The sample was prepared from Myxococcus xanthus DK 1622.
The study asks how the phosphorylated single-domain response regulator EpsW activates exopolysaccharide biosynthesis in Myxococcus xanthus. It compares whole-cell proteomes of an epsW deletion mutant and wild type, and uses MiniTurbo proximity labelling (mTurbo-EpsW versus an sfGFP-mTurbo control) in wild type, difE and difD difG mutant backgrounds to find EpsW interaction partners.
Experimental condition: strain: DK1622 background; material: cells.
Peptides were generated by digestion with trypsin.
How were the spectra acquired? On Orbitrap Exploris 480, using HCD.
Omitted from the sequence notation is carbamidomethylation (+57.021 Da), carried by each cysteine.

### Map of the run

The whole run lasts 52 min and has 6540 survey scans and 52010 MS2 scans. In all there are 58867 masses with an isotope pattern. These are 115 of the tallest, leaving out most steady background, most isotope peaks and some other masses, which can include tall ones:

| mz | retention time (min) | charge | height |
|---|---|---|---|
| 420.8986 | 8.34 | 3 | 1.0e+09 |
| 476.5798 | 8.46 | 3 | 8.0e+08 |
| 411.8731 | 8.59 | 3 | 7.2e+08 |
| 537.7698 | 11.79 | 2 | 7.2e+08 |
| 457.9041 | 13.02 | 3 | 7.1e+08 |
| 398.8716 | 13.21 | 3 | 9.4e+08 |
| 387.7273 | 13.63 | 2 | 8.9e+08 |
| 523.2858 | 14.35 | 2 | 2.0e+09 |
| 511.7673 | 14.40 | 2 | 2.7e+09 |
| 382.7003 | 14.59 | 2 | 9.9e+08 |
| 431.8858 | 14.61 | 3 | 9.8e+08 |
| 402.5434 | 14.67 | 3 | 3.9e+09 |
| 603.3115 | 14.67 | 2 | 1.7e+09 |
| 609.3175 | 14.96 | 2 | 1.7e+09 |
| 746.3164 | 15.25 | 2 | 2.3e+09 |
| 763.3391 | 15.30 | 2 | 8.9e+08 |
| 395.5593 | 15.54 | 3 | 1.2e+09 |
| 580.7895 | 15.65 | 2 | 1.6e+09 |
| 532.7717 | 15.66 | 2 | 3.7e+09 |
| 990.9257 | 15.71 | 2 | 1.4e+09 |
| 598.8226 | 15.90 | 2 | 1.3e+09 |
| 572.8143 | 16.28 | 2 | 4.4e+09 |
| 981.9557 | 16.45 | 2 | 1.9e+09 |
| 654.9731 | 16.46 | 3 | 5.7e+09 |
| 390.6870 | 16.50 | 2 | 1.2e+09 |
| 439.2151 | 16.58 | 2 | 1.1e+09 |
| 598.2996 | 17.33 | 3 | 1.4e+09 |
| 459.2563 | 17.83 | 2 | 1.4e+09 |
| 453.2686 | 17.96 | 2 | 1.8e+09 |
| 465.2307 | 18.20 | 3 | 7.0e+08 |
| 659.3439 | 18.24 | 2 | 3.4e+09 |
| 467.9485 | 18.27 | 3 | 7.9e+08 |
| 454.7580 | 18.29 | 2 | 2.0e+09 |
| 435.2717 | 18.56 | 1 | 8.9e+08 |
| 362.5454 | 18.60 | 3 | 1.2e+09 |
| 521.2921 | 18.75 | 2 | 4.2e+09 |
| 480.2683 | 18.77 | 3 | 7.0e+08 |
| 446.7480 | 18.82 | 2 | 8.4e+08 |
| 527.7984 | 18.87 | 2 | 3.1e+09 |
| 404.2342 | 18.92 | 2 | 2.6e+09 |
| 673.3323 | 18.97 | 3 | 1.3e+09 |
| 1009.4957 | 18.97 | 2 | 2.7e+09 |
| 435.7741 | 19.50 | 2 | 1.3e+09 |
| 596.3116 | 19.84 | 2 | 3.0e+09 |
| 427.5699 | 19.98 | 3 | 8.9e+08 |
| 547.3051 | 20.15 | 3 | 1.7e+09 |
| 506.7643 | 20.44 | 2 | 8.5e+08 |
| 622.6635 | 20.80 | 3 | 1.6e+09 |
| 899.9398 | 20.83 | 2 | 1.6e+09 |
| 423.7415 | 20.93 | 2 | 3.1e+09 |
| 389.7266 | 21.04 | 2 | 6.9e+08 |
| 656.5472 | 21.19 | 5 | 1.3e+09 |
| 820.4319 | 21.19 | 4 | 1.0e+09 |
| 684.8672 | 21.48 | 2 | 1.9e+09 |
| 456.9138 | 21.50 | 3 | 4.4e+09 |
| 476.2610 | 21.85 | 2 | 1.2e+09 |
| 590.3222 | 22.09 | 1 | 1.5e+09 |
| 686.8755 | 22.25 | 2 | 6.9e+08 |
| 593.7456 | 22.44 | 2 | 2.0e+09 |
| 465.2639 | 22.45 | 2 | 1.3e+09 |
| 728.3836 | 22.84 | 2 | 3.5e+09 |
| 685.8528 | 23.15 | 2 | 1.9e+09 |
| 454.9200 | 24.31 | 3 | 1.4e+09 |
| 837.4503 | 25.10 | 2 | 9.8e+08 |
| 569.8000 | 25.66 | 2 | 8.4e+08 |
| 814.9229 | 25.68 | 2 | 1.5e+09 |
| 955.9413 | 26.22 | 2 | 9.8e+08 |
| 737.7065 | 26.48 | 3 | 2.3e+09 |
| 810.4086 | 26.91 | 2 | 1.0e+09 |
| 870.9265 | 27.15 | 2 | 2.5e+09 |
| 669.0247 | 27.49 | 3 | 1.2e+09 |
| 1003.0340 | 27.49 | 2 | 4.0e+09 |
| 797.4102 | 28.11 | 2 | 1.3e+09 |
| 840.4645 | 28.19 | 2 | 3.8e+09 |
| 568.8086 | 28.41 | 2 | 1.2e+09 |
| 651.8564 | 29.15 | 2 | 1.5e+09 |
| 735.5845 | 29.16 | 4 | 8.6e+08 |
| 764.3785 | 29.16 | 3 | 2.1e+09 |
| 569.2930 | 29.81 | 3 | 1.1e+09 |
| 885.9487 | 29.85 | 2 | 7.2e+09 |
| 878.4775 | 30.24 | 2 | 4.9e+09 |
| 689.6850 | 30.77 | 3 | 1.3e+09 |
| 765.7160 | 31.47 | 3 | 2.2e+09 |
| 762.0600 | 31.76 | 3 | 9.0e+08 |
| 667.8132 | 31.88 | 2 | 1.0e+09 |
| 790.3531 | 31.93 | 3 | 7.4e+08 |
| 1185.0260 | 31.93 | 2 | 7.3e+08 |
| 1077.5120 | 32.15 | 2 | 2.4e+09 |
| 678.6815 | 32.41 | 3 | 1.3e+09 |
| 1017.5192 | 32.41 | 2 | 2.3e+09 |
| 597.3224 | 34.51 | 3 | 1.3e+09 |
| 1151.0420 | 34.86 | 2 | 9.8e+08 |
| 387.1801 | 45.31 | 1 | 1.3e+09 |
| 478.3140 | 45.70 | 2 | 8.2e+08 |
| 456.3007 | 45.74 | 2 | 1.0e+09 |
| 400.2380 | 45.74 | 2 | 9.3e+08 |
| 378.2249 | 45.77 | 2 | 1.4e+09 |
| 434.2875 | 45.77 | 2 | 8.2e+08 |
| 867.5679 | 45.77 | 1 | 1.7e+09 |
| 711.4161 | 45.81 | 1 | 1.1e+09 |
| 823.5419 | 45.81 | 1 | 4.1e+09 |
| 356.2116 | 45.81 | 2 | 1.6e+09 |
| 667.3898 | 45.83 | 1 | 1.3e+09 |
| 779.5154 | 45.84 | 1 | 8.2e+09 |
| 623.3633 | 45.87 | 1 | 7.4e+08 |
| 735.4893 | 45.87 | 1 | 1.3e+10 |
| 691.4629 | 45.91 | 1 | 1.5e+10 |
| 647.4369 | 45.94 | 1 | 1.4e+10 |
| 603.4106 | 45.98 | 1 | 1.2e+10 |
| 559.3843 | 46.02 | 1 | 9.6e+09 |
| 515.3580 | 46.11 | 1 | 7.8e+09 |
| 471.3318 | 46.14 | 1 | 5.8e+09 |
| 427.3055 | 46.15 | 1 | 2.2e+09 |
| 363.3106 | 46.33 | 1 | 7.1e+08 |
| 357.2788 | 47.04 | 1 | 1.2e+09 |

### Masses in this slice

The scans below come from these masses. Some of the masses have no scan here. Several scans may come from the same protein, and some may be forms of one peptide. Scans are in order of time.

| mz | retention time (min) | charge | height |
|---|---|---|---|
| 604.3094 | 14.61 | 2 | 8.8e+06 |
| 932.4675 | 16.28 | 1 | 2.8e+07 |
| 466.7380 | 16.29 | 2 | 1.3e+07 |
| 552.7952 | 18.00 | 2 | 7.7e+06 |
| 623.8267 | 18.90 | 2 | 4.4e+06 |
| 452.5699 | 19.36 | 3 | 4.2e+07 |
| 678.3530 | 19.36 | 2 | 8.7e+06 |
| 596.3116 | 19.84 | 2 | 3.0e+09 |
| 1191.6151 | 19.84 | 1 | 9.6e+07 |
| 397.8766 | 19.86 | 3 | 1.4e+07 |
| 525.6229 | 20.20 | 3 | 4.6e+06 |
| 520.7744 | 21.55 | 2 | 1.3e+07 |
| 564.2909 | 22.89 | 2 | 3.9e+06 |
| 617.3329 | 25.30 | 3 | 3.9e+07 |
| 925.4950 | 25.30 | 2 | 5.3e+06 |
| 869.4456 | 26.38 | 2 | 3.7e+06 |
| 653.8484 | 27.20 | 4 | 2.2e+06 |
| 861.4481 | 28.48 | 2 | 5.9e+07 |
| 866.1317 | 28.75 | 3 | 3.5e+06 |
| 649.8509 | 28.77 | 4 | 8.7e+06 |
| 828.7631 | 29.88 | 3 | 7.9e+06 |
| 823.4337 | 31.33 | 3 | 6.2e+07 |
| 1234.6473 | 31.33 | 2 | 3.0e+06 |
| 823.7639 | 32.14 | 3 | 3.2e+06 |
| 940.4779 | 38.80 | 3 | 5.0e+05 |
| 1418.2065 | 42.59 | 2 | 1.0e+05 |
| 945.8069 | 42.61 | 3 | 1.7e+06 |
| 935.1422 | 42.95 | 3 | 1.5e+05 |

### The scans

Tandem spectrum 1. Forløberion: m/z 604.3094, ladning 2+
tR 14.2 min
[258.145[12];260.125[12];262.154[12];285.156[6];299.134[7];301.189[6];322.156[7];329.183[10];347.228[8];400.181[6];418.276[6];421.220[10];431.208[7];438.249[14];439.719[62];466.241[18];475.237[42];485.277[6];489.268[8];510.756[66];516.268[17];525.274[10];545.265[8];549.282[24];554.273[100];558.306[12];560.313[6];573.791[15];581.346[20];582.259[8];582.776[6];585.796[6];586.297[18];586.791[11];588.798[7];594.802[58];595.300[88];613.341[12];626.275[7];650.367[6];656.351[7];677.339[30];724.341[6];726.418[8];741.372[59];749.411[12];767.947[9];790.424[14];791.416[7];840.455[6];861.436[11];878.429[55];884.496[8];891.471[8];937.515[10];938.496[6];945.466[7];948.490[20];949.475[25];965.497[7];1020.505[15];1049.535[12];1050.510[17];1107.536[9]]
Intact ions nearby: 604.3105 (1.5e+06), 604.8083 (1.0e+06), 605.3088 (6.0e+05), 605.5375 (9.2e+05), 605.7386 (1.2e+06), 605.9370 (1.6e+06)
Putative IDs:
#1 SATGTLQQVM[Oxidation]R 0.99
Annotated peaks: 595.300 [parent-H2O 2+], 677.339 [y5], 549.282 [y4], 948.490 [y8], 466.241 [y8-NH3 2+], 516.268 [y9-H2O 2+], 790.424 [y6], 613.341 [y5-CH4SO], 1049.535 [y9], 260.125 [b3], 421.220 [y3], 525.274 [y9 2+], 884.496 [y8-CH4SO], 891.471 [y7], 322.156 [y2], 299.134 [b4-H2O], 400.181 [b5-H2O]

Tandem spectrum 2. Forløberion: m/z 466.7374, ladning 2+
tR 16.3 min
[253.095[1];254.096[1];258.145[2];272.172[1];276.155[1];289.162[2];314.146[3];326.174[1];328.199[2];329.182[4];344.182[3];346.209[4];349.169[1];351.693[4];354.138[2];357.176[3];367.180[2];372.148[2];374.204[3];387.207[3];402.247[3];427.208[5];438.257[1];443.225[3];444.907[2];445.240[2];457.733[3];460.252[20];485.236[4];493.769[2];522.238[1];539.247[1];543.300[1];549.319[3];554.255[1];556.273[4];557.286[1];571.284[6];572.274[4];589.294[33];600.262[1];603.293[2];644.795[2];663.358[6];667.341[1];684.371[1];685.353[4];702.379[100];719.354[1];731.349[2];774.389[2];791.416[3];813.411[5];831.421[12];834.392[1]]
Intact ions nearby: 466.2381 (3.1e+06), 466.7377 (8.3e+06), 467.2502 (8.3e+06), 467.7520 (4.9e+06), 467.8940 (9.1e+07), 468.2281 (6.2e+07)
Putative IDs:
#1 TELENQAK 0.99
Annotated peaks: 702.379 [y6], 589.294 [y5], 460.252 [y4], 831.421 [y7], 571.284 [y5-H2O], 813.411 [y7-H2O], 685.353 [y6-NH3], 346.209 [y3], 329.182 [y3-NH3], 351.693 [y6 2+], 485.236 [internal LENQ], 357.176 [internal LEN], 443.225 [y4-NH3], 344.182 [b3], 314.146 [internal NQA], 457.733 [parent-H2O 2+], 328.199 [y3-H2O], 684.371 [y6-H2O], 326.174 [b3-H2O]

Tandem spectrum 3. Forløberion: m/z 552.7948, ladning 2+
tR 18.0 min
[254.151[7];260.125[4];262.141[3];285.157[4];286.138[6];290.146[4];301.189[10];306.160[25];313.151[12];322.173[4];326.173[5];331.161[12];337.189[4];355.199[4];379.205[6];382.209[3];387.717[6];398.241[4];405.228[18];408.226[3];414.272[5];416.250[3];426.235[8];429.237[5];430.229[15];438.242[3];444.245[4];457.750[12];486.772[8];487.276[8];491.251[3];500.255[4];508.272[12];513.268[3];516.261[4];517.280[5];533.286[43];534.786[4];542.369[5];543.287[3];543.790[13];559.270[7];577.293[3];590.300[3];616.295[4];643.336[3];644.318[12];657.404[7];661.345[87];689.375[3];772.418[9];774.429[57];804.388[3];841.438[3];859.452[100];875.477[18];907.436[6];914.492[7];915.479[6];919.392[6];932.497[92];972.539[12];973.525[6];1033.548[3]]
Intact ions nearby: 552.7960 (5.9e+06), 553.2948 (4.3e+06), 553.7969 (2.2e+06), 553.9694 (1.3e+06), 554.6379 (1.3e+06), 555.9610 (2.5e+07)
Putative IDs:
#1 ATGTLQQVMR 0.99
Annotated peaks: 932.497 [y8], 661.345 [y5], 774.429 [y6], 533.286 [y4], 306.160 [y2], 405.228 [y3], 875.477 [y7], 543.790 [parent-H2O 2+], 457.750 [y8-H2O 2+], 331.161 [b4], 508.272 [y9-H2O 2+], 644.318 [y5-NH3], 313.151 [b4-H2O], 426.235 [b5-H2O], 914.492 [y8-H2O], 387.717 [y6 2+], 915.479 [y8-NH3], 379.205 [y6-NH3 2+], 517.280 [y9 2+], 429.237 [y7-H2O 2+], 260.125 [internal TGT], 516.261 [y4-NH3], 444.245 [b5], 1033.548 [y9], 416.250 [a5], 438.242 [y7 2+]

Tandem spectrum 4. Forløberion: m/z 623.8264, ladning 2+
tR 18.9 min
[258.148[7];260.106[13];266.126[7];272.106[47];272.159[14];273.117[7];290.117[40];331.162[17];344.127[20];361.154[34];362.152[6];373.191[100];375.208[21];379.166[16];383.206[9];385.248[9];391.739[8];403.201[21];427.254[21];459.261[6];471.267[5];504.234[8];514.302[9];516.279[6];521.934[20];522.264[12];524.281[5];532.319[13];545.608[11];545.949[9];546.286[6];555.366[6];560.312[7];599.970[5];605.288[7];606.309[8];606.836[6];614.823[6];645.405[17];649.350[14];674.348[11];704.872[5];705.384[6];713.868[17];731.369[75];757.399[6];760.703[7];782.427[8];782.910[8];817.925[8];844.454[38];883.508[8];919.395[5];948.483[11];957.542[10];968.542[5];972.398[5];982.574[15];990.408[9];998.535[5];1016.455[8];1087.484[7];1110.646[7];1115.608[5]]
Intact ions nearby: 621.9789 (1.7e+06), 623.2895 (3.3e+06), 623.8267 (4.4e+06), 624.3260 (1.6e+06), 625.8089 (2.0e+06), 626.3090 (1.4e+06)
Putative IDs:
#1 MSALLGNTKPGAS 0.99
Annotated peaks: 731.369 [y8], 272.106 [b3-H2O], 290.117 [b3], 844.454 [y9], 403.201 [b4], 375.208 [a4], 331.162 [y4], 272.159 [internal SAL], 674.348 [y7], 957.542 [y10], 385.248 [internal SALL], 560.312 [y6], 459.261 [y5], 614.823 [parent-H2O 2+], 1115.608 [y12]

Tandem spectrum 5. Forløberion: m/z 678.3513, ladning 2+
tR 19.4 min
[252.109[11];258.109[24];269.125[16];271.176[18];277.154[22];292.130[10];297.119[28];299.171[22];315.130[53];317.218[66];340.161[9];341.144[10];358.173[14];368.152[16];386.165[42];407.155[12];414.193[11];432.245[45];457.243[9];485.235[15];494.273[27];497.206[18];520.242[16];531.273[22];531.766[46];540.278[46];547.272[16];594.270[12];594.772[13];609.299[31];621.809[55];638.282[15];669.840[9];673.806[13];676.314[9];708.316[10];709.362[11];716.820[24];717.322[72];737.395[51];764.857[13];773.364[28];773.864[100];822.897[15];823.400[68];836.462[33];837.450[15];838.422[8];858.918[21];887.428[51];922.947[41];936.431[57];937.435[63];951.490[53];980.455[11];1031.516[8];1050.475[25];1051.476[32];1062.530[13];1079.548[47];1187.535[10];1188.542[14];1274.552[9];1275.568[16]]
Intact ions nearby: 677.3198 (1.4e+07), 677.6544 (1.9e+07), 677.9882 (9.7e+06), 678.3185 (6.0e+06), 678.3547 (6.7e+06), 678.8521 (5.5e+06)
Putative IDs:
#1 LYQDVKDAFTR 0.99
Annotated peaks: 621.809 [y10 2+], 951.490 [y8], 737.395 [y6], 1079.548 [y9], 540.278 [y9 2+], 531.766 [b9-H2O 2+], 836.462 [y7], 609.299 [y5], 494.273 [y4], 531.273 [y9-H2O 2+], 277.154 [b2], 520.242 [b4], 1062.530 [b9-H2O], 407.155 [internal YQD], 669.840 [parent-NH3 2+]

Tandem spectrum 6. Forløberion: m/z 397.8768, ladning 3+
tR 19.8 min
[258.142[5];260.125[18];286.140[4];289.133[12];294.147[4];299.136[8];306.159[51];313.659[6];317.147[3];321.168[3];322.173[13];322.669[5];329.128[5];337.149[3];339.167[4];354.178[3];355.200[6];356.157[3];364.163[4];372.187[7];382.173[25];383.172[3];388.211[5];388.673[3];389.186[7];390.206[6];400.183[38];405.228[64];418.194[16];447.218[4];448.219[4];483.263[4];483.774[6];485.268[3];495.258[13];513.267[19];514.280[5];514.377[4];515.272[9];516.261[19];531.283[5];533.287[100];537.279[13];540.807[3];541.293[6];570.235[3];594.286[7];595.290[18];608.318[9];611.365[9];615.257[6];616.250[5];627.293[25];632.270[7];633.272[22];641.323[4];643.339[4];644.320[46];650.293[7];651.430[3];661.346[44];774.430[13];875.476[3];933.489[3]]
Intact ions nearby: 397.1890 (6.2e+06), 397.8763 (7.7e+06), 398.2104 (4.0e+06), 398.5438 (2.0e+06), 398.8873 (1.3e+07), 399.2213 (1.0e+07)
Against scan 1, the neutral mass is about 16.00 Da lighter. The peaks in common include that scan's b3. Moved by the same mass: that scan's y2 to 306.159, y3 to 405.228, y4 to 533.287, y5 to 661.346, y6 to 774.430.
Putative IDs:
#1 SATGTLQQVMR 0.99
Annotated peaks: 533.287 [y4], 405.228 [y3], 306.159 [y2], 644.320 [y5-NH3], 661.346 [y5], 400.183 [b5-H2O], 516.261 [y4-NH3], 513.267 [b6-H2O], 260.125 [b3], 418.194 [b5], 774.430 [y6], 289.133 [y2-NH3], 299.136 [b4-H2O], 531.283 [b6], 641.323 [b7-H2O], 875.476 [y7], 317.147 [b4]

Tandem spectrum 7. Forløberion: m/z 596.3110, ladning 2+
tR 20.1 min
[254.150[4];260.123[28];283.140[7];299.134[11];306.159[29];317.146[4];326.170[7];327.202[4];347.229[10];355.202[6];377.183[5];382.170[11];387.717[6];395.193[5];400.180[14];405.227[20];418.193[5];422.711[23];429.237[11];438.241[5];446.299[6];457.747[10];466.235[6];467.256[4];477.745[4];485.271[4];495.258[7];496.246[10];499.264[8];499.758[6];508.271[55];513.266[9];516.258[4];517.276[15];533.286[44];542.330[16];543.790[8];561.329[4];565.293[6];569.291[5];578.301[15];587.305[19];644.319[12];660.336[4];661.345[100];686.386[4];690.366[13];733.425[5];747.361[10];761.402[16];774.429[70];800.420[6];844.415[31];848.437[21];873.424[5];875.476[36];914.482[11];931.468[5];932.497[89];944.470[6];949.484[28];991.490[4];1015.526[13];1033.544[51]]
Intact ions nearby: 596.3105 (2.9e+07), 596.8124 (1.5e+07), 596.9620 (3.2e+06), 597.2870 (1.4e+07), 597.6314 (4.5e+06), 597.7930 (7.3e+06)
The same neutral mass as scan 6, in a different charge state and at about the same time. The peaks in common include that scan's b4, b5, y2, y3, y4, y5, y6 and y7.
Putative IDs:
#1 SATGTLQQVMR 0.99
Annotated peaks: 661.345 [y5], 932.497 [y8], 774.429 [y6], 508.271 [y9-H2O 2+], 1033.544 [y9], 533.286 [y4], 875.476 [y7], 306.159 [y2], 260.123 [b3], 405.227 [y3], 587.305 [parent-H2O 2+], 517.276 [y9 2+], 400.180 [b5-H2O], 1015.526 [y9-H2O], 644.319 [y5-NH3], 299.134 [b4-H2O], 914.482 [y8-H2O], 429.237 [y7-H2O 2+], 457.747 [y8-H2O 2+], 513.266 [b6-H2O], 543.790 [y10-H2O 2+], 387.717 [y6 2+], 438.241 [y7 2+], 418.193 [b5], 516.258 [y4-NH3], 317.146 [b4]

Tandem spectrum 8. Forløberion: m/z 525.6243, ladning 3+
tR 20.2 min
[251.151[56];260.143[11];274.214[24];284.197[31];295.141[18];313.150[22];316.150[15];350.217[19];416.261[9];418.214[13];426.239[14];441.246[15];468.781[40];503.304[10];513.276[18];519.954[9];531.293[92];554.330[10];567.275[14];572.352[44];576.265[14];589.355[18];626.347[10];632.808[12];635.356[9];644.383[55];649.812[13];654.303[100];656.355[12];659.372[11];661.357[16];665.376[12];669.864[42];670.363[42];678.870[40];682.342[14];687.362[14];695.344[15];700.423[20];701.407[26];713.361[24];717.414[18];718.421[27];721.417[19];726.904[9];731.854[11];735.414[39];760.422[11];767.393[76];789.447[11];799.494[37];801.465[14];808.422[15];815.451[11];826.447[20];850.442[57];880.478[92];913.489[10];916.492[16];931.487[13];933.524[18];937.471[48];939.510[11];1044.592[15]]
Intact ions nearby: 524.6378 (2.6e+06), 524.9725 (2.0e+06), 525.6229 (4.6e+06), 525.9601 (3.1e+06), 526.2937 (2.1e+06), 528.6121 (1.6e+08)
Putative IDs:
#1 KMSALLGNTKPGASLS 0.99
Annotated peaks: 531.293 [b5], 644.383 [b6], 670.363 [b14-NH3 2+], 669.864 [b14-H2O 2+], 678.870 [b14 2+], 735.414 [b15 2+], 284.197 [internal LLG], 701.407 [b7], 313.150 [internal PGAS], 916.492 [b9], 1044.592 [b10], 441.246 [internal NTKP], 426.239 [internal PGASL], 931.487 [y10], 418.214 [b4], 260.143 [b2], 659.372 [y7], 815.451 [b8], 760.422 [y8], 626.347 [b13-H2O 2+], 503.304 [a5], 726.904 [b15-NH3 2+], 635.356 [b13 2+], 519.954 [parent-NH3 3+]

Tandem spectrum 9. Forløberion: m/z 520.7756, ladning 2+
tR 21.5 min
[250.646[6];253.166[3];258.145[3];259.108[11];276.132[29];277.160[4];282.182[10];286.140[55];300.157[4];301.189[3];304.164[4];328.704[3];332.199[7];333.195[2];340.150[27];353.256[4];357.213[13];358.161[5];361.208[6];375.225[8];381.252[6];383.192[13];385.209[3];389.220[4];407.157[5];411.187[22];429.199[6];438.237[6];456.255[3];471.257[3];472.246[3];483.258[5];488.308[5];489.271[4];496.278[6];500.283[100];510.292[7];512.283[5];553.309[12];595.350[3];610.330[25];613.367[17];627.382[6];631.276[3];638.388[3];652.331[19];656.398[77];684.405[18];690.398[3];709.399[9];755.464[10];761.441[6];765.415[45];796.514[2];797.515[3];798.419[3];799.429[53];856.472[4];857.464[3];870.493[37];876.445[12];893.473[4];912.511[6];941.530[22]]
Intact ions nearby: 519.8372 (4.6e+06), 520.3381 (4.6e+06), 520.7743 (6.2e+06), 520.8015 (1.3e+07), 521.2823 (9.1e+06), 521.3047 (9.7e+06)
Putative IDs:
#1 FQLYQDVK 0.99
Annotated peaks: 765.415 [y6], 276.132 [b2], 652.331 [y5], 876.445 [y7-NH3], 259.108 [b2-NH3], 438.237 [y7-H2O 2+], 361.208 [y3], 893.473 [y7], 489.271 [y4], 389.220 [b3], 472.246 [y4-NH3], 471.257 [y4-H2O]

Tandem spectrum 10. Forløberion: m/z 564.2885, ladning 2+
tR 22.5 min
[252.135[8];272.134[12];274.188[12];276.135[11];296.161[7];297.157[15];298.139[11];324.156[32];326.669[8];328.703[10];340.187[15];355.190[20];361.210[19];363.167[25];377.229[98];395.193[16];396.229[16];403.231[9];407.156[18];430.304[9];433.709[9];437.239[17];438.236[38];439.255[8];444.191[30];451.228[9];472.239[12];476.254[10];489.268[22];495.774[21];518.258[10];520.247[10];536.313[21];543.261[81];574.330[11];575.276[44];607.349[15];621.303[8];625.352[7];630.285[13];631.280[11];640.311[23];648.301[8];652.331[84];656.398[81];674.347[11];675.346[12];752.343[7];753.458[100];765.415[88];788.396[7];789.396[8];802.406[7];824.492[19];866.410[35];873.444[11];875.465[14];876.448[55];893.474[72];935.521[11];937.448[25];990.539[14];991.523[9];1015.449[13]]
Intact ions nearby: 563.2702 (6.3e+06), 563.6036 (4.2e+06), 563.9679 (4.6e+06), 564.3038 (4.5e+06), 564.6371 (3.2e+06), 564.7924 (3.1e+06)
Relative to scan 9, this peptide measures about 87.03 Da heavier. Shared peaks include scan 9's y3, y4, y5, y6 and y7. Shifted by that mass: that scan's b2 to 363.167 (b3 here), b3 to 476.254 (b4 here).
Putative IDs:
#1 SFQLYQDVK 0.99
Annotated peaks: 765.415 [y6], 652.331 [y5], 893.474 [y7], 876.448 [y7-NH3], 438.236 [y7-H2O 2+], 363.167 [b3], 489.268 [y4], 361.210 [y3], 407.156 [internal YQD], 875.465 [y7-H2O], 472.239 [y4-NH3], 476.254 [b4], 326.669 [y5 2+], 621.303 [b5-H2O]

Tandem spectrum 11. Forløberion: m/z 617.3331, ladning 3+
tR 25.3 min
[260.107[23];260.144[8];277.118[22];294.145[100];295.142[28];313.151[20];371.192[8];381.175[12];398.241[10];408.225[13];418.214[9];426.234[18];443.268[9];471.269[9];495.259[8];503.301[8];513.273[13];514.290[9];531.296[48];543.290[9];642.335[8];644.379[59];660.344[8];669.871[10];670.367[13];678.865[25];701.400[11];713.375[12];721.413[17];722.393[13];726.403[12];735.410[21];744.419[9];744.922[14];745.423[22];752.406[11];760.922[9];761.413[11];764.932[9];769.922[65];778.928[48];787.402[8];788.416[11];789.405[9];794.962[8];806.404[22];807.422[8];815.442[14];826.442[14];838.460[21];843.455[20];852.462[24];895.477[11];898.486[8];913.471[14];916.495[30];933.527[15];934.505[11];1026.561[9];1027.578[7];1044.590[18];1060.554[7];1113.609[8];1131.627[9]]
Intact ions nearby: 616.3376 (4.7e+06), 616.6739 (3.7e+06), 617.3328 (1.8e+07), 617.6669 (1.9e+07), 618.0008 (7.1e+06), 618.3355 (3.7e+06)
Relative to scan 8, this peptide measures about 275.13 Da heavier. Recurring here: scan 8's b5, b6, b7, b8, b9, b10, b14 2+ and b15 2+. Shifted by that mass: scan 8's y7 to 934.505 (y9 here).
Putative IDs:
#1 KMSALLGNTKPGASLSFQ 0.99
Annotated peaks: 294.145 [y2], 769.922 [b16-H2O 2+], 644.379 [b6], 531.296 [b5], 778.928 [b16 2+], 916.495 [b9], 678.865 [b14 2+], 852.462 [b17 2+], 806.404 [y8], 277.118 [y2-NH3], 735.410 [b15 2+], 843.455 [b17-H2O 2+], 313.151 [internal PGAS], 1044.590 [b10], 426.234 [internal PGASL], 815.442 [b8], 408.225 [b8 2+], 670.367 [b14-NH3 2+], 726.403 [b15-H2O 2+], 381.175 [y3], 934.505 [y9], 701.400 [b7], 752.406 [y15 2+], 398.241 [internal LLGN], 669.871 [b14-H2O 2+], 514.290 [b10-NH3 2+], 418.214 [b4], 1026.561 [b10-H2O], 260.144 [b2], 898.486 [b9-H2O], 787.402 [y16-NH3 2+], 503.301 [a5], 660.344 [y13 2+], 1027.578 [b10-NH3]

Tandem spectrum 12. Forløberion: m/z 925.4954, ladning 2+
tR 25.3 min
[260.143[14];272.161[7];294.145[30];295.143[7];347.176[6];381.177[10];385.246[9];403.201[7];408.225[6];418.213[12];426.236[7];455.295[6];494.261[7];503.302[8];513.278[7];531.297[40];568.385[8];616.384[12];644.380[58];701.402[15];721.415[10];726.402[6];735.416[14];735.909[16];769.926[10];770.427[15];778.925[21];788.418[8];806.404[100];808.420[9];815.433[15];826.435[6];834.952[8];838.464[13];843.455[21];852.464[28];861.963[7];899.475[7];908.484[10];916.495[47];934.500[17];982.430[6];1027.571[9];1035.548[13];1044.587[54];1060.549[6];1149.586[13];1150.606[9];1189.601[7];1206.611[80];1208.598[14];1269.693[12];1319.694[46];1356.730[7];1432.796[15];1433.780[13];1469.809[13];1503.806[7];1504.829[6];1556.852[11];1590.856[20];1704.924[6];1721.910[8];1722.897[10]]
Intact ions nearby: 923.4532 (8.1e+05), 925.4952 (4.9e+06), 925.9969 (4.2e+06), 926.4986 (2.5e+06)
The same neutral mass as scan 11, at another charge and at about the same time. Recurring here: scan 11's b10, b15 2+, b16 2+, b17 2+, y2, y3, y8 and y9.
Putative IDs:
#1 KMSALLGNTKPGASLSFQ 0.99
Annotated peaks: 806.404 [y8], 1206.611 [y12], 644.380 [b6], 1044.587 [b10], 916.495 [b9], 1319.694 [y13], 531.297 [b5], 294.145 [y2], 852.464 [b17 2+], 778.925 [b16 2+], 843.455 [b17-H2O 2+], 1590.856 [y16], 934.500 [y9], 701.402 [b7], 1432.796 [y14], 815.433 [b8], 770.427 [b16-H2O 2+ isotope], 735.416 [b15 2+], 260.143 [b2], 1469.809 [b15], 1149.586 [y11], 1035.548 [y10], 616.384 [a6], 418.213 [b4], 1269.693 [b13], 1556.852 [b16], 381.177 [y3], 769.926 [b16-H2O 2+], 1027.571 [b10-NH3], 385.246 [internal SALL], 503.302 [a5], 1721.910 [y17], 426.236 [internal PGASL], 899.475 [b9-NH3], 1503.806 [y15], 272.161 [internal SAL], 1356.730 [b14], 513.278 [b5-H2O], 494.261 [y4], 403.201 [internal MSAL], 1189.601 [y12-NH3], 726.402 [b15-H2O 2+], 347.176 [b3]

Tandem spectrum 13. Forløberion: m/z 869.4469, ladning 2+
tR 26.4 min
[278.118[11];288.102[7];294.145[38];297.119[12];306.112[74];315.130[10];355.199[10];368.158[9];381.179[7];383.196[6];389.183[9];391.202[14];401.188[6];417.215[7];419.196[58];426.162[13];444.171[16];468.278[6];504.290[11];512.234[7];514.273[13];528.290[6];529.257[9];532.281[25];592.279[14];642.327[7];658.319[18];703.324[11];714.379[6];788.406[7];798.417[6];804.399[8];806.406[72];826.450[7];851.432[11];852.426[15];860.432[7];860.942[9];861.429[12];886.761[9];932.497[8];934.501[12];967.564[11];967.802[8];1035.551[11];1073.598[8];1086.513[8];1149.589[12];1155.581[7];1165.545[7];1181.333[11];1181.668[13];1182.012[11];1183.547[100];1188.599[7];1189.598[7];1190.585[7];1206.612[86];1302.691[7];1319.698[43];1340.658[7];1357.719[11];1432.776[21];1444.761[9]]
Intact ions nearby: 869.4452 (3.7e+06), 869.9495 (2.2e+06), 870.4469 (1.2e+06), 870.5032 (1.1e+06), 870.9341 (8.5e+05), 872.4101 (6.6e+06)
Compared with scan 12, the neutral mass is about 112.10 Da lighter. The peaks in common include scan 12's y3, y8, y9, y10, y11, y12, y13 and y14. Moved by the same mass: that scan's b4 to 306.112 (b3 here), b5 to 419.196 (b4 here), b6 to 532.281 (b5 here), b9 to 804.399 (b8 here), b10 to 932.497 (b9 here).
Putative IDs:
#1 M[Oxidation]SALLGNTKPGASLSFQ 0.99
Annotated peaks: 1206.612 [y12], 306.112 [b3], 806.406 [y8], 419.196 [b4], 1319.698 [y13], 294.145 [y2], 532.281 [b5], 1432.776 [y14], 391.202 [a4], 514.273 [b5-H2O], 934.501 [y9], 1149.589 [y11], 1035.551 [y10], 1357.719 [b14], 278.118 [a3], 504.290 [a5], 355.199 [b4-CH4SO], 860.942 [parent-NH3 2+], 1444.761 [b15], 804.399 [b8], 932.497 [b9], 1189.598 [y12-NH3], 860.432 [parent-H2O 2+], 381.179 [y3], 1188.599 [y12-H2O], 788.406 [y8-H2O], 288.102 [b3-H2O], 401.188 [b4-H2O]

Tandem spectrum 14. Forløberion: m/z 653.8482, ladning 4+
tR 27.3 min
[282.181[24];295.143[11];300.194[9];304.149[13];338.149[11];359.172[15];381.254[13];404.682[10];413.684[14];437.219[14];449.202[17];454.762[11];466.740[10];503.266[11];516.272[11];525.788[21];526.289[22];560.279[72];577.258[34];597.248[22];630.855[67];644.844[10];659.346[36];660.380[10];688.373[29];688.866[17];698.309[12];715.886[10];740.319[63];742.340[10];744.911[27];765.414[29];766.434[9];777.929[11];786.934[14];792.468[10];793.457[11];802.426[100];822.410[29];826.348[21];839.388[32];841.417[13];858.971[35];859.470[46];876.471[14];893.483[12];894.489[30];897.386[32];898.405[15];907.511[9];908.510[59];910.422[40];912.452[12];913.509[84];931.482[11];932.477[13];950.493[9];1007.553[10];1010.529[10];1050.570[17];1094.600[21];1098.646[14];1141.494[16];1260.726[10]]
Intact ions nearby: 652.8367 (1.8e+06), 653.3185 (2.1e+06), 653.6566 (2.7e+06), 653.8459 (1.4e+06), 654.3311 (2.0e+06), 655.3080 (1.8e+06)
Putative IDs:
#1 KM[Oxidation]SALLGNTKPGASLSFQLYQDVK 0.60
Annotated peaks: 765.414 [y6], 786.934 [b16 2+], 932.477 [b9], 893.483 [y7], 777.929 [b16-H2O 2+], 660.380 [b6], 466.740 [b9 2+]
Further peaks fit a co-eluting peptide: AHEVCTQALDLDPIHPEANTLIR [z=4] - 338.149 [b3], 437.219 [b4], 597.248 [b5], 897.386 [b8], 913.509 [y8], 1050.570 [y9]

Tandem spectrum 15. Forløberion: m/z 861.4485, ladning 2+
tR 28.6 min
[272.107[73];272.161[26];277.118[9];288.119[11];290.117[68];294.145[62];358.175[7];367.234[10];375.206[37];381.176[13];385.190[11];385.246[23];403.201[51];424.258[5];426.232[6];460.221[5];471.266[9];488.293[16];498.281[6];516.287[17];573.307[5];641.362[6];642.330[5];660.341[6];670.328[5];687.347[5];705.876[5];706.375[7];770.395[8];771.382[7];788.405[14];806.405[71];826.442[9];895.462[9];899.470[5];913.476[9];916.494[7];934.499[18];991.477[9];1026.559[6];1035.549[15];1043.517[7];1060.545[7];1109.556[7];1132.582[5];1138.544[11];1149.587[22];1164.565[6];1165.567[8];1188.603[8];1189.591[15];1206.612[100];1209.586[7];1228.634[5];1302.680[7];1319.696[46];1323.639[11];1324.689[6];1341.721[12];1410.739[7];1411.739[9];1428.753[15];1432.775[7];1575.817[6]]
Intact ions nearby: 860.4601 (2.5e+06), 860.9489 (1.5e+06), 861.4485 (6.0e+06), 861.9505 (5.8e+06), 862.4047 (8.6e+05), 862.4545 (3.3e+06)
Against scan 13, this peptide measures about 16.00 Da lighter. The peaks in common include scan 13's y3, y8, y9, y10, y11, y12, y13 and y14. Moved by the same mass: scan 13's b3 to 290.117, b4 to 403.201, b5 to 516.287, b8 to 788.405, b9 to 916.494.
Putative IDs:
#1 MSALLGNTKPGASLSFQ 0.99
Annotated peaks: 1206.612 [y12], 272.107 [b3-H2O], 806.405 [y8], 290.117 [b3], 294.145 [y2], 403.201 [b4], 1319.696 [y13], 375.206 [a4], 272.161 [internal SAL], 385.246 [internal SALL], 1149.587 [y11], 934.499 [y9], 516.287 [b5], 488.293 [a5], 1189.591 [y12-NH3], 1035.549 [y10], 1428.753 [b15], 788.405 [b8], 381.176 [y3], 1341.721 [b14], 385.190 [b4-H2O], 277.118 [y2-NH3], 1411.739 [b15-H2O isotope], 1188.603 [y12-H2O], 1410.739 [b15-H2O], 1302.680 [y13-NH3], 916.494 [b9], 706.375 [b15-H2O 2+ isotope], 1432.775 [y14], 1575.817 [b16], 426.232 [internal PGASL], 1324.689 [b14-NH3], 687.347 [b7], 573.307 [b6], 705.876 [b15-H2O 2+], 899.470 [b9-NH3], 1228.634 [b13], 670.328 [b7-NH3]

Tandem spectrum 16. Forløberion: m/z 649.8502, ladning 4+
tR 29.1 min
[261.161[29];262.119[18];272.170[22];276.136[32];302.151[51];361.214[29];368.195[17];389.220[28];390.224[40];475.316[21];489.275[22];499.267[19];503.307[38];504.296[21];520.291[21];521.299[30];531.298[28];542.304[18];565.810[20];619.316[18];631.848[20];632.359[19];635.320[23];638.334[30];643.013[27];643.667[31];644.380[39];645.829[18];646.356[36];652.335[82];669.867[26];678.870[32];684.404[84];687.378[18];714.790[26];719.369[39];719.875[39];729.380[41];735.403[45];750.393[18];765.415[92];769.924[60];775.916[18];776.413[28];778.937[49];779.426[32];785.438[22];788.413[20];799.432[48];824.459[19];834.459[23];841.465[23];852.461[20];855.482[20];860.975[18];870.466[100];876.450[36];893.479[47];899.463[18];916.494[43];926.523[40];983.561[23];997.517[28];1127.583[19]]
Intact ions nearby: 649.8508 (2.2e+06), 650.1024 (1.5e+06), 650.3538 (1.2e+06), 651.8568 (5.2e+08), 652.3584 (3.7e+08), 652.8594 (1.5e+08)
Relative to scan 11, this peptide measures about 746.39 Da heavier. Recurring here: scan 11's b5, b6, b9, b14 2+, b15 2+, b16 2+ and b17 2+. Moved by the same mass: that scan's y3 to 1127.583 (y9 here).
Putative IDs:
#1 KMSALLGNTKPGASLSFQLYQDVK 0.90
Annotated peaks: 765.415 [y6], 652.335 [y5], 769.924 [b16-H2O 2+], 778.937 [b16 2+], 893.479 [y7], 735.403 [b15 2+], 916.494 [b9], 644.380 [b6], 719.875 [y13-NH3 2+], 719.369 [y13-H2O 2+], 876.450 [y7-NH3], 678.870 [b14 2+], 361.214 [y3], 531.298 [b5], 389.220 [internal FQL], 669.867 [b14-H2O 2+], 489.275 [y4], 852.461 [b17 2+], 1127.583 [y9], 899.463 [b9-NH3]

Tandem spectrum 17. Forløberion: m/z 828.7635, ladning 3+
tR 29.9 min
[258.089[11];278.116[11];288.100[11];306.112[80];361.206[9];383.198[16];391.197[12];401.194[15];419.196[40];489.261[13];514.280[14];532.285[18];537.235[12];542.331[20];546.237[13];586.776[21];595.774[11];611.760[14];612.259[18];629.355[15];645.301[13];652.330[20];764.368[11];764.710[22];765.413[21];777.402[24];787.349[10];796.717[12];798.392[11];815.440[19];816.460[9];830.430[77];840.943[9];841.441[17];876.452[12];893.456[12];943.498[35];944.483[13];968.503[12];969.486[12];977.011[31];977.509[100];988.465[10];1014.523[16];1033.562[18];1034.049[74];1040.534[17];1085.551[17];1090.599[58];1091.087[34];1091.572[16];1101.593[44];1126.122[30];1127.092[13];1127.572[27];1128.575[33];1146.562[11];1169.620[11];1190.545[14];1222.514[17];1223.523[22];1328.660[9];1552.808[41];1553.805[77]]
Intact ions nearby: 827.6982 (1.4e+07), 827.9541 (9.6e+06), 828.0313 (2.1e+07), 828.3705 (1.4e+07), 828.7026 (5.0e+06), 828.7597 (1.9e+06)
Relative to scan 13, this peptide measures about 746.39 Da heavier. The peaks in common include that scan's b3, b4 and b5. Shifted by that mass: scan 13's y2 to 1040.534 (y8 here), y3 to 1127.572 (y9 here), y8 to 1552.808 (y14 here).
Putative IDs:
#1 M[Oxidation]SALLGNTKPGASLSFQLYQDVK 0.99
Annotated peaks: 306.112 [b3], 1553.805 [y14 isotope], 1552.808 [y14], 419.196 [b4], 1128.575 [y9 isotope], 977.011 [y18 2+], 1127.572 [y9], 765.413 [y6], 652.330 [y5], 532.285 [b5], 1033.562 [y19 2+], 1040.534 [y8], 841.441 [y15 2+ isotope], 489.261 [y4], 876.452 [y7-NH3], 893.456 [y7], 968.503 [y18-NH3 2+], 288.100 [b3-H2O], 278.116 [a3], 361.206 [y3], 840.943 [y15 2+]

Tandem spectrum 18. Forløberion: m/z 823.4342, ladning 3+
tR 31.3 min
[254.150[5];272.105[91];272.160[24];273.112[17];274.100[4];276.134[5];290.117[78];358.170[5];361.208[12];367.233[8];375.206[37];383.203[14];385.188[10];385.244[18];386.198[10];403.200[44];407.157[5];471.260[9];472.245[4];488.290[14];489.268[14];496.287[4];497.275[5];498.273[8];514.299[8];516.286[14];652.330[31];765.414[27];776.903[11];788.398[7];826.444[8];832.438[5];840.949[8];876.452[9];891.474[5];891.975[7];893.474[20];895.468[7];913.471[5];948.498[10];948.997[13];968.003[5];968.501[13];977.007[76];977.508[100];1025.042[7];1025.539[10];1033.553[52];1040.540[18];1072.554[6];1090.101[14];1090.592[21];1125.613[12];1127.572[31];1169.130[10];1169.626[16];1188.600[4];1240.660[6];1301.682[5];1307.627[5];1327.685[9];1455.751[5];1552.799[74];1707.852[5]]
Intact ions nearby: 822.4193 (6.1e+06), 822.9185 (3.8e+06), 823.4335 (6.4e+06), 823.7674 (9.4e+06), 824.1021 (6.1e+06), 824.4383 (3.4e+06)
Relative to scan 17, this peptide measures about 15.99 Da lighter. Shared peaks include that scan's y6, y7, y8, y9, y14, y15 2+, y18 2+ and y19 2+. Shifted by that mass: scan 17's b3 to 290.117, b4 to 403.200, b5 to 516.286.
Putative IDs:
#1 MSALLGNTKPGASLSFQLYQDVK 0.99
Annotated peaks: 977.508 [y18 2+ isotope], 272.105 [b3-H2O], 290.117 [b3], 977.007 [y18 2+], 1552.799 [y14], 1033.553 [y19 2+], 403.200 [b4], 375.206 [a4], 652.330 [y5], 1127.572 [y9], 765.414 [y6], 272.160 [internal SAL], 893.474 [y7], 385.244 [internal SALL], 1040.540 [y8], 1169.626 [y22 2+ isotope], 488.290 [a5], 1090.101 [y20 2+], 516.286 [b5], 489.268 [y4], 948.997 [y17 2+ isotope], 968.501 [y18-NH3 2+], 1125.613 [y21 2+], 361.208 [y3], 776.903 [y14 2+], 385.188 [b4-H2O], 1025.539 [y19-NH3 2+ isotope], 948.498 [y17 2+], 1169.130 [y22 2+], 471.260 [y4-H2O], 876.452 [y7-NH3], 1327.685 [y11], 840.949 [y15 2+], 498.273 [b5-H2O], 788.398 [b8], 1025.042 [y19-NH3 2+], 891.975 [y16 2+ isotope], 1240.660 [y10], 891.474 [y16 2+], 407.157 [internal YQD], 254.150 [internal SAL-H2O], 276.134 [internal FQ], 968.003 [y18-H2O 2+], 1455.751 [y13], 832.438 [y15-NH3 2+], 472.245 [y4-NH3]

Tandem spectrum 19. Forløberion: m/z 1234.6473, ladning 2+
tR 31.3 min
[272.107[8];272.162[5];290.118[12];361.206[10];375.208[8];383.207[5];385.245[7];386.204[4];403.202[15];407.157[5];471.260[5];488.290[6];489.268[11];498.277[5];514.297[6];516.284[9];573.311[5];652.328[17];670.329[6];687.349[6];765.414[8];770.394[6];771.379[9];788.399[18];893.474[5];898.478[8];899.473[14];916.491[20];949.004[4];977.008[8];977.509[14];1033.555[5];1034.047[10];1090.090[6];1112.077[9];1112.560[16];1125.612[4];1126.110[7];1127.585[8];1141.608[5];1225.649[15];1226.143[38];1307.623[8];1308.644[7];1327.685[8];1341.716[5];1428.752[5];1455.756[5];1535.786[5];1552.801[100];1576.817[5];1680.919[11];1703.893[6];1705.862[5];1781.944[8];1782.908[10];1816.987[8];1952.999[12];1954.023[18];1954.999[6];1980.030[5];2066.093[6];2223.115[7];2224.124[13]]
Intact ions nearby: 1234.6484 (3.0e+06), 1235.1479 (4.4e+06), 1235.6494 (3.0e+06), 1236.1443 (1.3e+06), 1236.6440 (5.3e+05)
Same neutral mass as scan 18, in a different charge state and at about the same time. Recurring here: scan 18's y9, y11, y13, y14, y18 2+, y19 2+, y20 2+ and y21 2+.
Putative IDs:
#1 MSALLGNTKPGASLSFQLYQDVK 0.99
Annotated peaks: 1552.801 [y14], 1226.143 [parent-NH3 2+], 916.491 [b9], 788.399 [b8], 652.328 [y5], 403.202 [b4], 1225.649 [parent-H2O 2+], 899.473 [b9-NH3], 977.509 [y18 2+ isotope], 2224.124 [b21 isotope], 290.118 [b3], 1952.999 [y18], 489.268 [y4], 1680.919 [y15], 361.206 [y3], 771.379 [b8-NH3], 516.284 [b5], 1112.077 [b21 2+], 375.208 [a4], 1327.685 [y11], 272.107 [b3-H2O], 898.478 [b9-H2O], 1816.987 [b18], 1781.944 [y16], 977.008 [y18 2+], 765.414 [y6], 1127.585 [y9], 385.245 [internal SALL], 1126.110 [y21 2+ isotope], 2223.115 [b21], 488.290 [a5], 1090.090 [y20 2+], 1703.893 [b17], 2066.093 [y19], 687.349 [b7], 670.329 [b7-NH3], 770.394 [b8-H2O], 1141.608 [b12], 1033.555 [y19 2+], 498.277 [b5-H2O], 1341.716 [b14], 1428.752 [b15], 471.260 [y4-H2O], 893.474 [y7], 1535.786 [y14-NH3], 1455.756 [y13], 573.311 [b6], 1980.030 [b19], 272.162 [internal SAL], 407.157 [internal YQD], 386.204 [internal LGNT], 1125.612 [y21 2+]

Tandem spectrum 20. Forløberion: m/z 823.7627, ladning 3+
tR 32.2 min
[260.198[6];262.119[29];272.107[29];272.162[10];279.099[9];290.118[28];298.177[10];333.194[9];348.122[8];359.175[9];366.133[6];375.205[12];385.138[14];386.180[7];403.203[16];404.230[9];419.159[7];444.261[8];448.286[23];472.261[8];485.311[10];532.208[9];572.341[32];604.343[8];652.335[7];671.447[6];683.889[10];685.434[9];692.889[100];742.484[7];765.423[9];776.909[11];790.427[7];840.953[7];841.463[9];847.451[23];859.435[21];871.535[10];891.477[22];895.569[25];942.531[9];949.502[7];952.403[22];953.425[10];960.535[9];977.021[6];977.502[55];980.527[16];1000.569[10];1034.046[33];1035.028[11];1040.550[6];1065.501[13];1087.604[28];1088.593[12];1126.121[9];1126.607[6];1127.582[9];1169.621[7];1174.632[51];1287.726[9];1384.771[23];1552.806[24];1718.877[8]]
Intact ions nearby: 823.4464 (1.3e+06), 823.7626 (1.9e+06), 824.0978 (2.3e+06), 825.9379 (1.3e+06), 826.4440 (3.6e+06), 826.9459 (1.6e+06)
Against scan 18, this peptide measures about 0.99 Da heavier. The peaks in common include scan 18's y5, y6, y8, y9, y14, y14 2+, y15 2+ and y16 2+. Shifted by that mass, divided by the ion's charge: scan 18's y18 2+ to 977.502, y19 2+ to 1034.046, y21 2+ to 1126.121, y22 2+ to 1169.621.
Putative IDs:
#1 MSALLGN[Deamidated]TKPGASLSFQLYQDVK 0.98
Annotated peaks: 977.502 [y18 2+], 1034.046 [y19 2+], 272.107 [b3-H2O], 262.119 [a3], 290.118 [b3], 1552.806 [y14], 891.477 [y16 2+], 403.203 [b4], 375.205 [a4], 776.909 [y14 2+], 272.162 [internal SAL], 1127.582 [y9], 765.423 [y6], 1126.121 [y21 2+], 1169.621 [y22 2+], 652.335 [y5], 840.953 [y15 2+], 1040.550 [y8]

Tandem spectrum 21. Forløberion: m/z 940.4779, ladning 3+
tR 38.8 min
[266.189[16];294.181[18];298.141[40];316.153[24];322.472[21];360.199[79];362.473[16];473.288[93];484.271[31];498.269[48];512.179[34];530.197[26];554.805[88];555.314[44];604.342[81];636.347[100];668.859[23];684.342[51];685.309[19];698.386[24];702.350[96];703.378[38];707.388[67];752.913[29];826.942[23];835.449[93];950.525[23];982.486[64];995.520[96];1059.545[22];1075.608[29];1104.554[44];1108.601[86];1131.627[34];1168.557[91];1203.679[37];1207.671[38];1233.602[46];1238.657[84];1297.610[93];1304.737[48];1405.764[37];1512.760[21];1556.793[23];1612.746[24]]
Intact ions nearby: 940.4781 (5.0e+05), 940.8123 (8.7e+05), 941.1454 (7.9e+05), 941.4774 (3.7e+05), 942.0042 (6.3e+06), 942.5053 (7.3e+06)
Putative IDs:
#1 TPALATM[Oxidation]PPVLVESVEWM[Oxidation]QAYLNAR 0.98
Annotated peaks: 636.347 [y5], 995.520 [b10], 702.350 [b7], 473.288 [y4], 1297.610 [y10], 835.449 [y7], 1168.557 [y9], 1108.601 [b11], 360.199 [y3], 707.388 [y6], 982.486 [y8], 684.342 [b7-H2O], 1233.602 [y10-CH4SO], 1104.554 [y9-CH4SO], 555.314 [b6], 298.141 [internal VES-H2O], 1207.671 [b12], 1405.764 [b14-H2O], 1612.746 [y13], 316.153 [internal VES], 1059.545 [y18 2+], 294.181 [internal PPV]

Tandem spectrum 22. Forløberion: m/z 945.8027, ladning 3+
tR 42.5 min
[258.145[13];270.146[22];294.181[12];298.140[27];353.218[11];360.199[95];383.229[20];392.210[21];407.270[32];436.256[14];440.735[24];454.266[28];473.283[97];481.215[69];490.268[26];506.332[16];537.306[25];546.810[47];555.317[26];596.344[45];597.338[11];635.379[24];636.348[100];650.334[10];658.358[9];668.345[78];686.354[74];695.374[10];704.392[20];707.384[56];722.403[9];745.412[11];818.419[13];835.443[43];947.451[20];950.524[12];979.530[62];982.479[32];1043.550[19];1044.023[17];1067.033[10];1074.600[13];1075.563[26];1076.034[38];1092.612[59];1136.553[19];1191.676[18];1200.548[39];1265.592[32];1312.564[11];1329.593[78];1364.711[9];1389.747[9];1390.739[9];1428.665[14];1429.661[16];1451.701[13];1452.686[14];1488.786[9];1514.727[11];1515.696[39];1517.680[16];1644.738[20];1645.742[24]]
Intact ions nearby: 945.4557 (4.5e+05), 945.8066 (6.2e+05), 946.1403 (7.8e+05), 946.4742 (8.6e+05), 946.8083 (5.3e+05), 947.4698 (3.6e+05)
Relative to scan 21, this peptide measures about 15.97 Da heavier. The peaks in common include that scan's b6, y3, y4, y5, y6, y7 and y8.
Putative IDs:
#1 TPALATMPPVLVESVEW[Dioxidation]M[Oxidation]QAYLNAR 0.90
Annotated peaks: 636.348 [y5], 473.283 [y4], 360.199 [y3], 668.345 [b7-H2O], 1329.593 [y10], 686.354 [b7], 979.530 [b10], 1092.612 [b11], 707.384 [y6], 835.443 [y7], 1515.696 [y12], 1200.548 [y9], 982.479 [y8], 1265.592 [y10-CH4SO], 454.266 [b5], 555.317 [b6], 537.306 [b6-H2O], 635.379 [internal PPVLVE], 1645.742 [y13 isotope], 270.146 [b3], 1644.738 [y13], 383.229 [b4], 1136.553 [y9-CH4SO], 1191.676 [b12], 1429.661 [y11 isotope], 506.332 [internal PPVLV], 1428.665 [y11], 436.256 [b5-H2O], 1451.701 [y12-CH4SO], 1074.600 [b11-H2O], 818.419 [y7-NH3], 294.181 [internal PPV], 1312.564 [y10-NH3], 353.218 [internal PALA], 1390.739 [b14-H2O isotope], 1389.747 [b14-H2O], 658.358 [a7]

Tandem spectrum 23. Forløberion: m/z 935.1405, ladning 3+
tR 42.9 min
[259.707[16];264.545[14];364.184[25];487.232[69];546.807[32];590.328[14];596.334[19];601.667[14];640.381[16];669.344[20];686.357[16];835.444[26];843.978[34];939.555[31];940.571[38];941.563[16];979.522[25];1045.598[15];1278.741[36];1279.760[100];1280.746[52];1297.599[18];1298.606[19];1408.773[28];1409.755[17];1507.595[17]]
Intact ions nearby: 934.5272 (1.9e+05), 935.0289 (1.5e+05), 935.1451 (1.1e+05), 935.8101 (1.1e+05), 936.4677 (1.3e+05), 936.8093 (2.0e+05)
Relative to scan 21, this peptide measures about 16.01 Da lighter. Shared peaks include that scan's y7 and y10. Shifted by that mass: scan 21's b10 to 979.522.
Putative IDs:
#1 TPALATMPPVLVESVEWM[Oxidation]QAYLNAR 0.60
Annotated peaks: 835.444 [y7], 979.522 [b10], 1298.606 [y10 isotope], 1297.599 [y10], 686.357 [b7]

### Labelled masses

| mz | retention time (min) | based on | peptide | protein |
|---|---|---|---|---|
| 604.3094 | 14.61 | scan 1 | SATGTLQQVM[Oxidation]R | Uncharacterized protein (Q1D9J9) |
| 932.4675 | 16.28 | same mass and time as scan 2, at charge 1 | TELENQAK | Uncharacterized protein (Q1D9J9) |
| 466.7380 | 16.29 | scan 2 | TELENQAK | Uncharacterized protein (Q1D9J9) |
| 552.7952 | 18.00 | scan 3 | ATGTLQQVMR | Uncharacterized protein (Q1D9J9) |
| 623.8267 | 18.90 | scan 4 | MSALLGNTKPGAS | Uncharacterized protein (Q1D9J9) |
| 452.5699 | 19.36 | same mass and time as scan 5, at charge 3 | LYQDVKDAFTR | Uncharacterized protein (Q1D9J9) |
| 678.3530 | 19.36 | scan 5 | LYQDVKDAFTR | Uncharacterized protein (Q1D9J9) |
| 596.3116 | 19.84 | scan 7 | SATGTLQQVMR | Uncharacterized protein (Q1D9J9) |
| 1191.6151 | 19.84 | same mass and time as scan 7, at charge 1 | SATGTLQQVMR | Uncharacterized protein (Q1D9J9) |
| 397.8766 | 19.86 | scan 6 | SATGTLQQVMR | Uncharacterized protein (Q1D9J9) |
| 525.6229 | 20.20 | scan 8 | KMSALLGNTKPGASLS | Uncharacterized protein (Q1D9J9) |
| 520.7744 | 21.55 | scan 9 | FQLYQDVK | Uncharacterized protein (Q1D9J9) |
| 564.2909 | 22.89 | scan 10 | SFQLYQDVK | Uncharacterized protein (Q1D9J9) |
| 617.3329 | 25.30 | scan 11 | KMSALLGNTKPGASLSFQ | Uncharacterized protein (Q1D9J9) |
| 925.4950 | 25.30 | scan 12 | KMSALLGNTKPGASLSFQ | Uncharacterized protein (Q1D9J9) |
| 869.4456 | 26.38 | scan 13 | M[Oxidation]SALLGNTKPGASLSFQ | Uncharacterized protein (Q1D9J9) |
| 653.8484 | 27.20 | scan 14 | KM[Oxidation]SALLGNTKPGASLSFQLYQDVK (uncertain) | Uncharacterized protein (Q1D9J9), if the peptide is right |
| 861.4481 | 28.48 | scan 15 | MSALLGNTKPGASLSFQ | Uncharacterized protein (Q1D9J9) |
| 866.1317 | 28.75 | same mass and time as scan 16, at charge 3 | KMSALLGNTKPGASLSFQLYQDVK | Uncharacterized protein (Q1D9J9) |
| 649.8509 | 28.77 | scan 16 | KMSALLGNTKPGASLSFQLYQDVK | Uncharacterized protein (Q1D9J9) |
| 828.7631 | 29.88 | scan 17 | M[Oxidation]SALLGNTKPGASLSFQLYQDVK | Uncharacterized protein (Q1D9J9) |
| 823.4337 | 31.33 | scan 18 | MSALLGNTKPGASLSFQLYQDVK | Uncharacterized protein (Q1D9J9) |
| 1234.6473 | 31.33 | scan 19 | MSALLGNTKPGASLSFQLYQDVK | Uncharacterized protein (Q1D9J9) |
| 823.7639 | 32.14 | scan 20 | MSALLGN[Deamidated]TKPGASLSFQLYQDVK | Uncharacterized protein (Q1D9J9) |
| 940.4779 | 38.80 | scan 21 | TPALATM[Oxidation]PPVLVESVEWM[Oxidation]QAYLNAR | Uncharacterized protein (Q1D9J9) |
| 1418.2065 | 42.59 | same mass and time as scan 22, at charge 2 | TPALATMPPVLVESVEW[Dioxidation]M[Oxidation]QAYLNAR | Uncharacterized protein (Q1D9J9) |
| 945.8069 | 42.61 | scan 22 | TPALATMPPVLVESVEW[Dioxidation]M[Oxidation]QAYLNAR | Uncharacterized protein (Q1D9J9) |
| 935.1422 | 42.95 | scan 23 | TPALATMPPVLVESVEWM[Oxidation]QAYLNAR (uncertain) | Uncharacterized protein (Q1D9J9), if the peptide is right |

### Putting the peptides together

- Scans 1, 2, 3, 4, 5, 6, 7, 8, 9, 10, 11, 12, 13, 15, 16, 17, 18, 19, 20, 21 and 22: 13 peptides of Uncharacterized protein (MXAN_2454, Q1D9J9). These scans cover residues 31-78 and 86-110 of its 193 residues. Scans 14 and 23 may belong here too.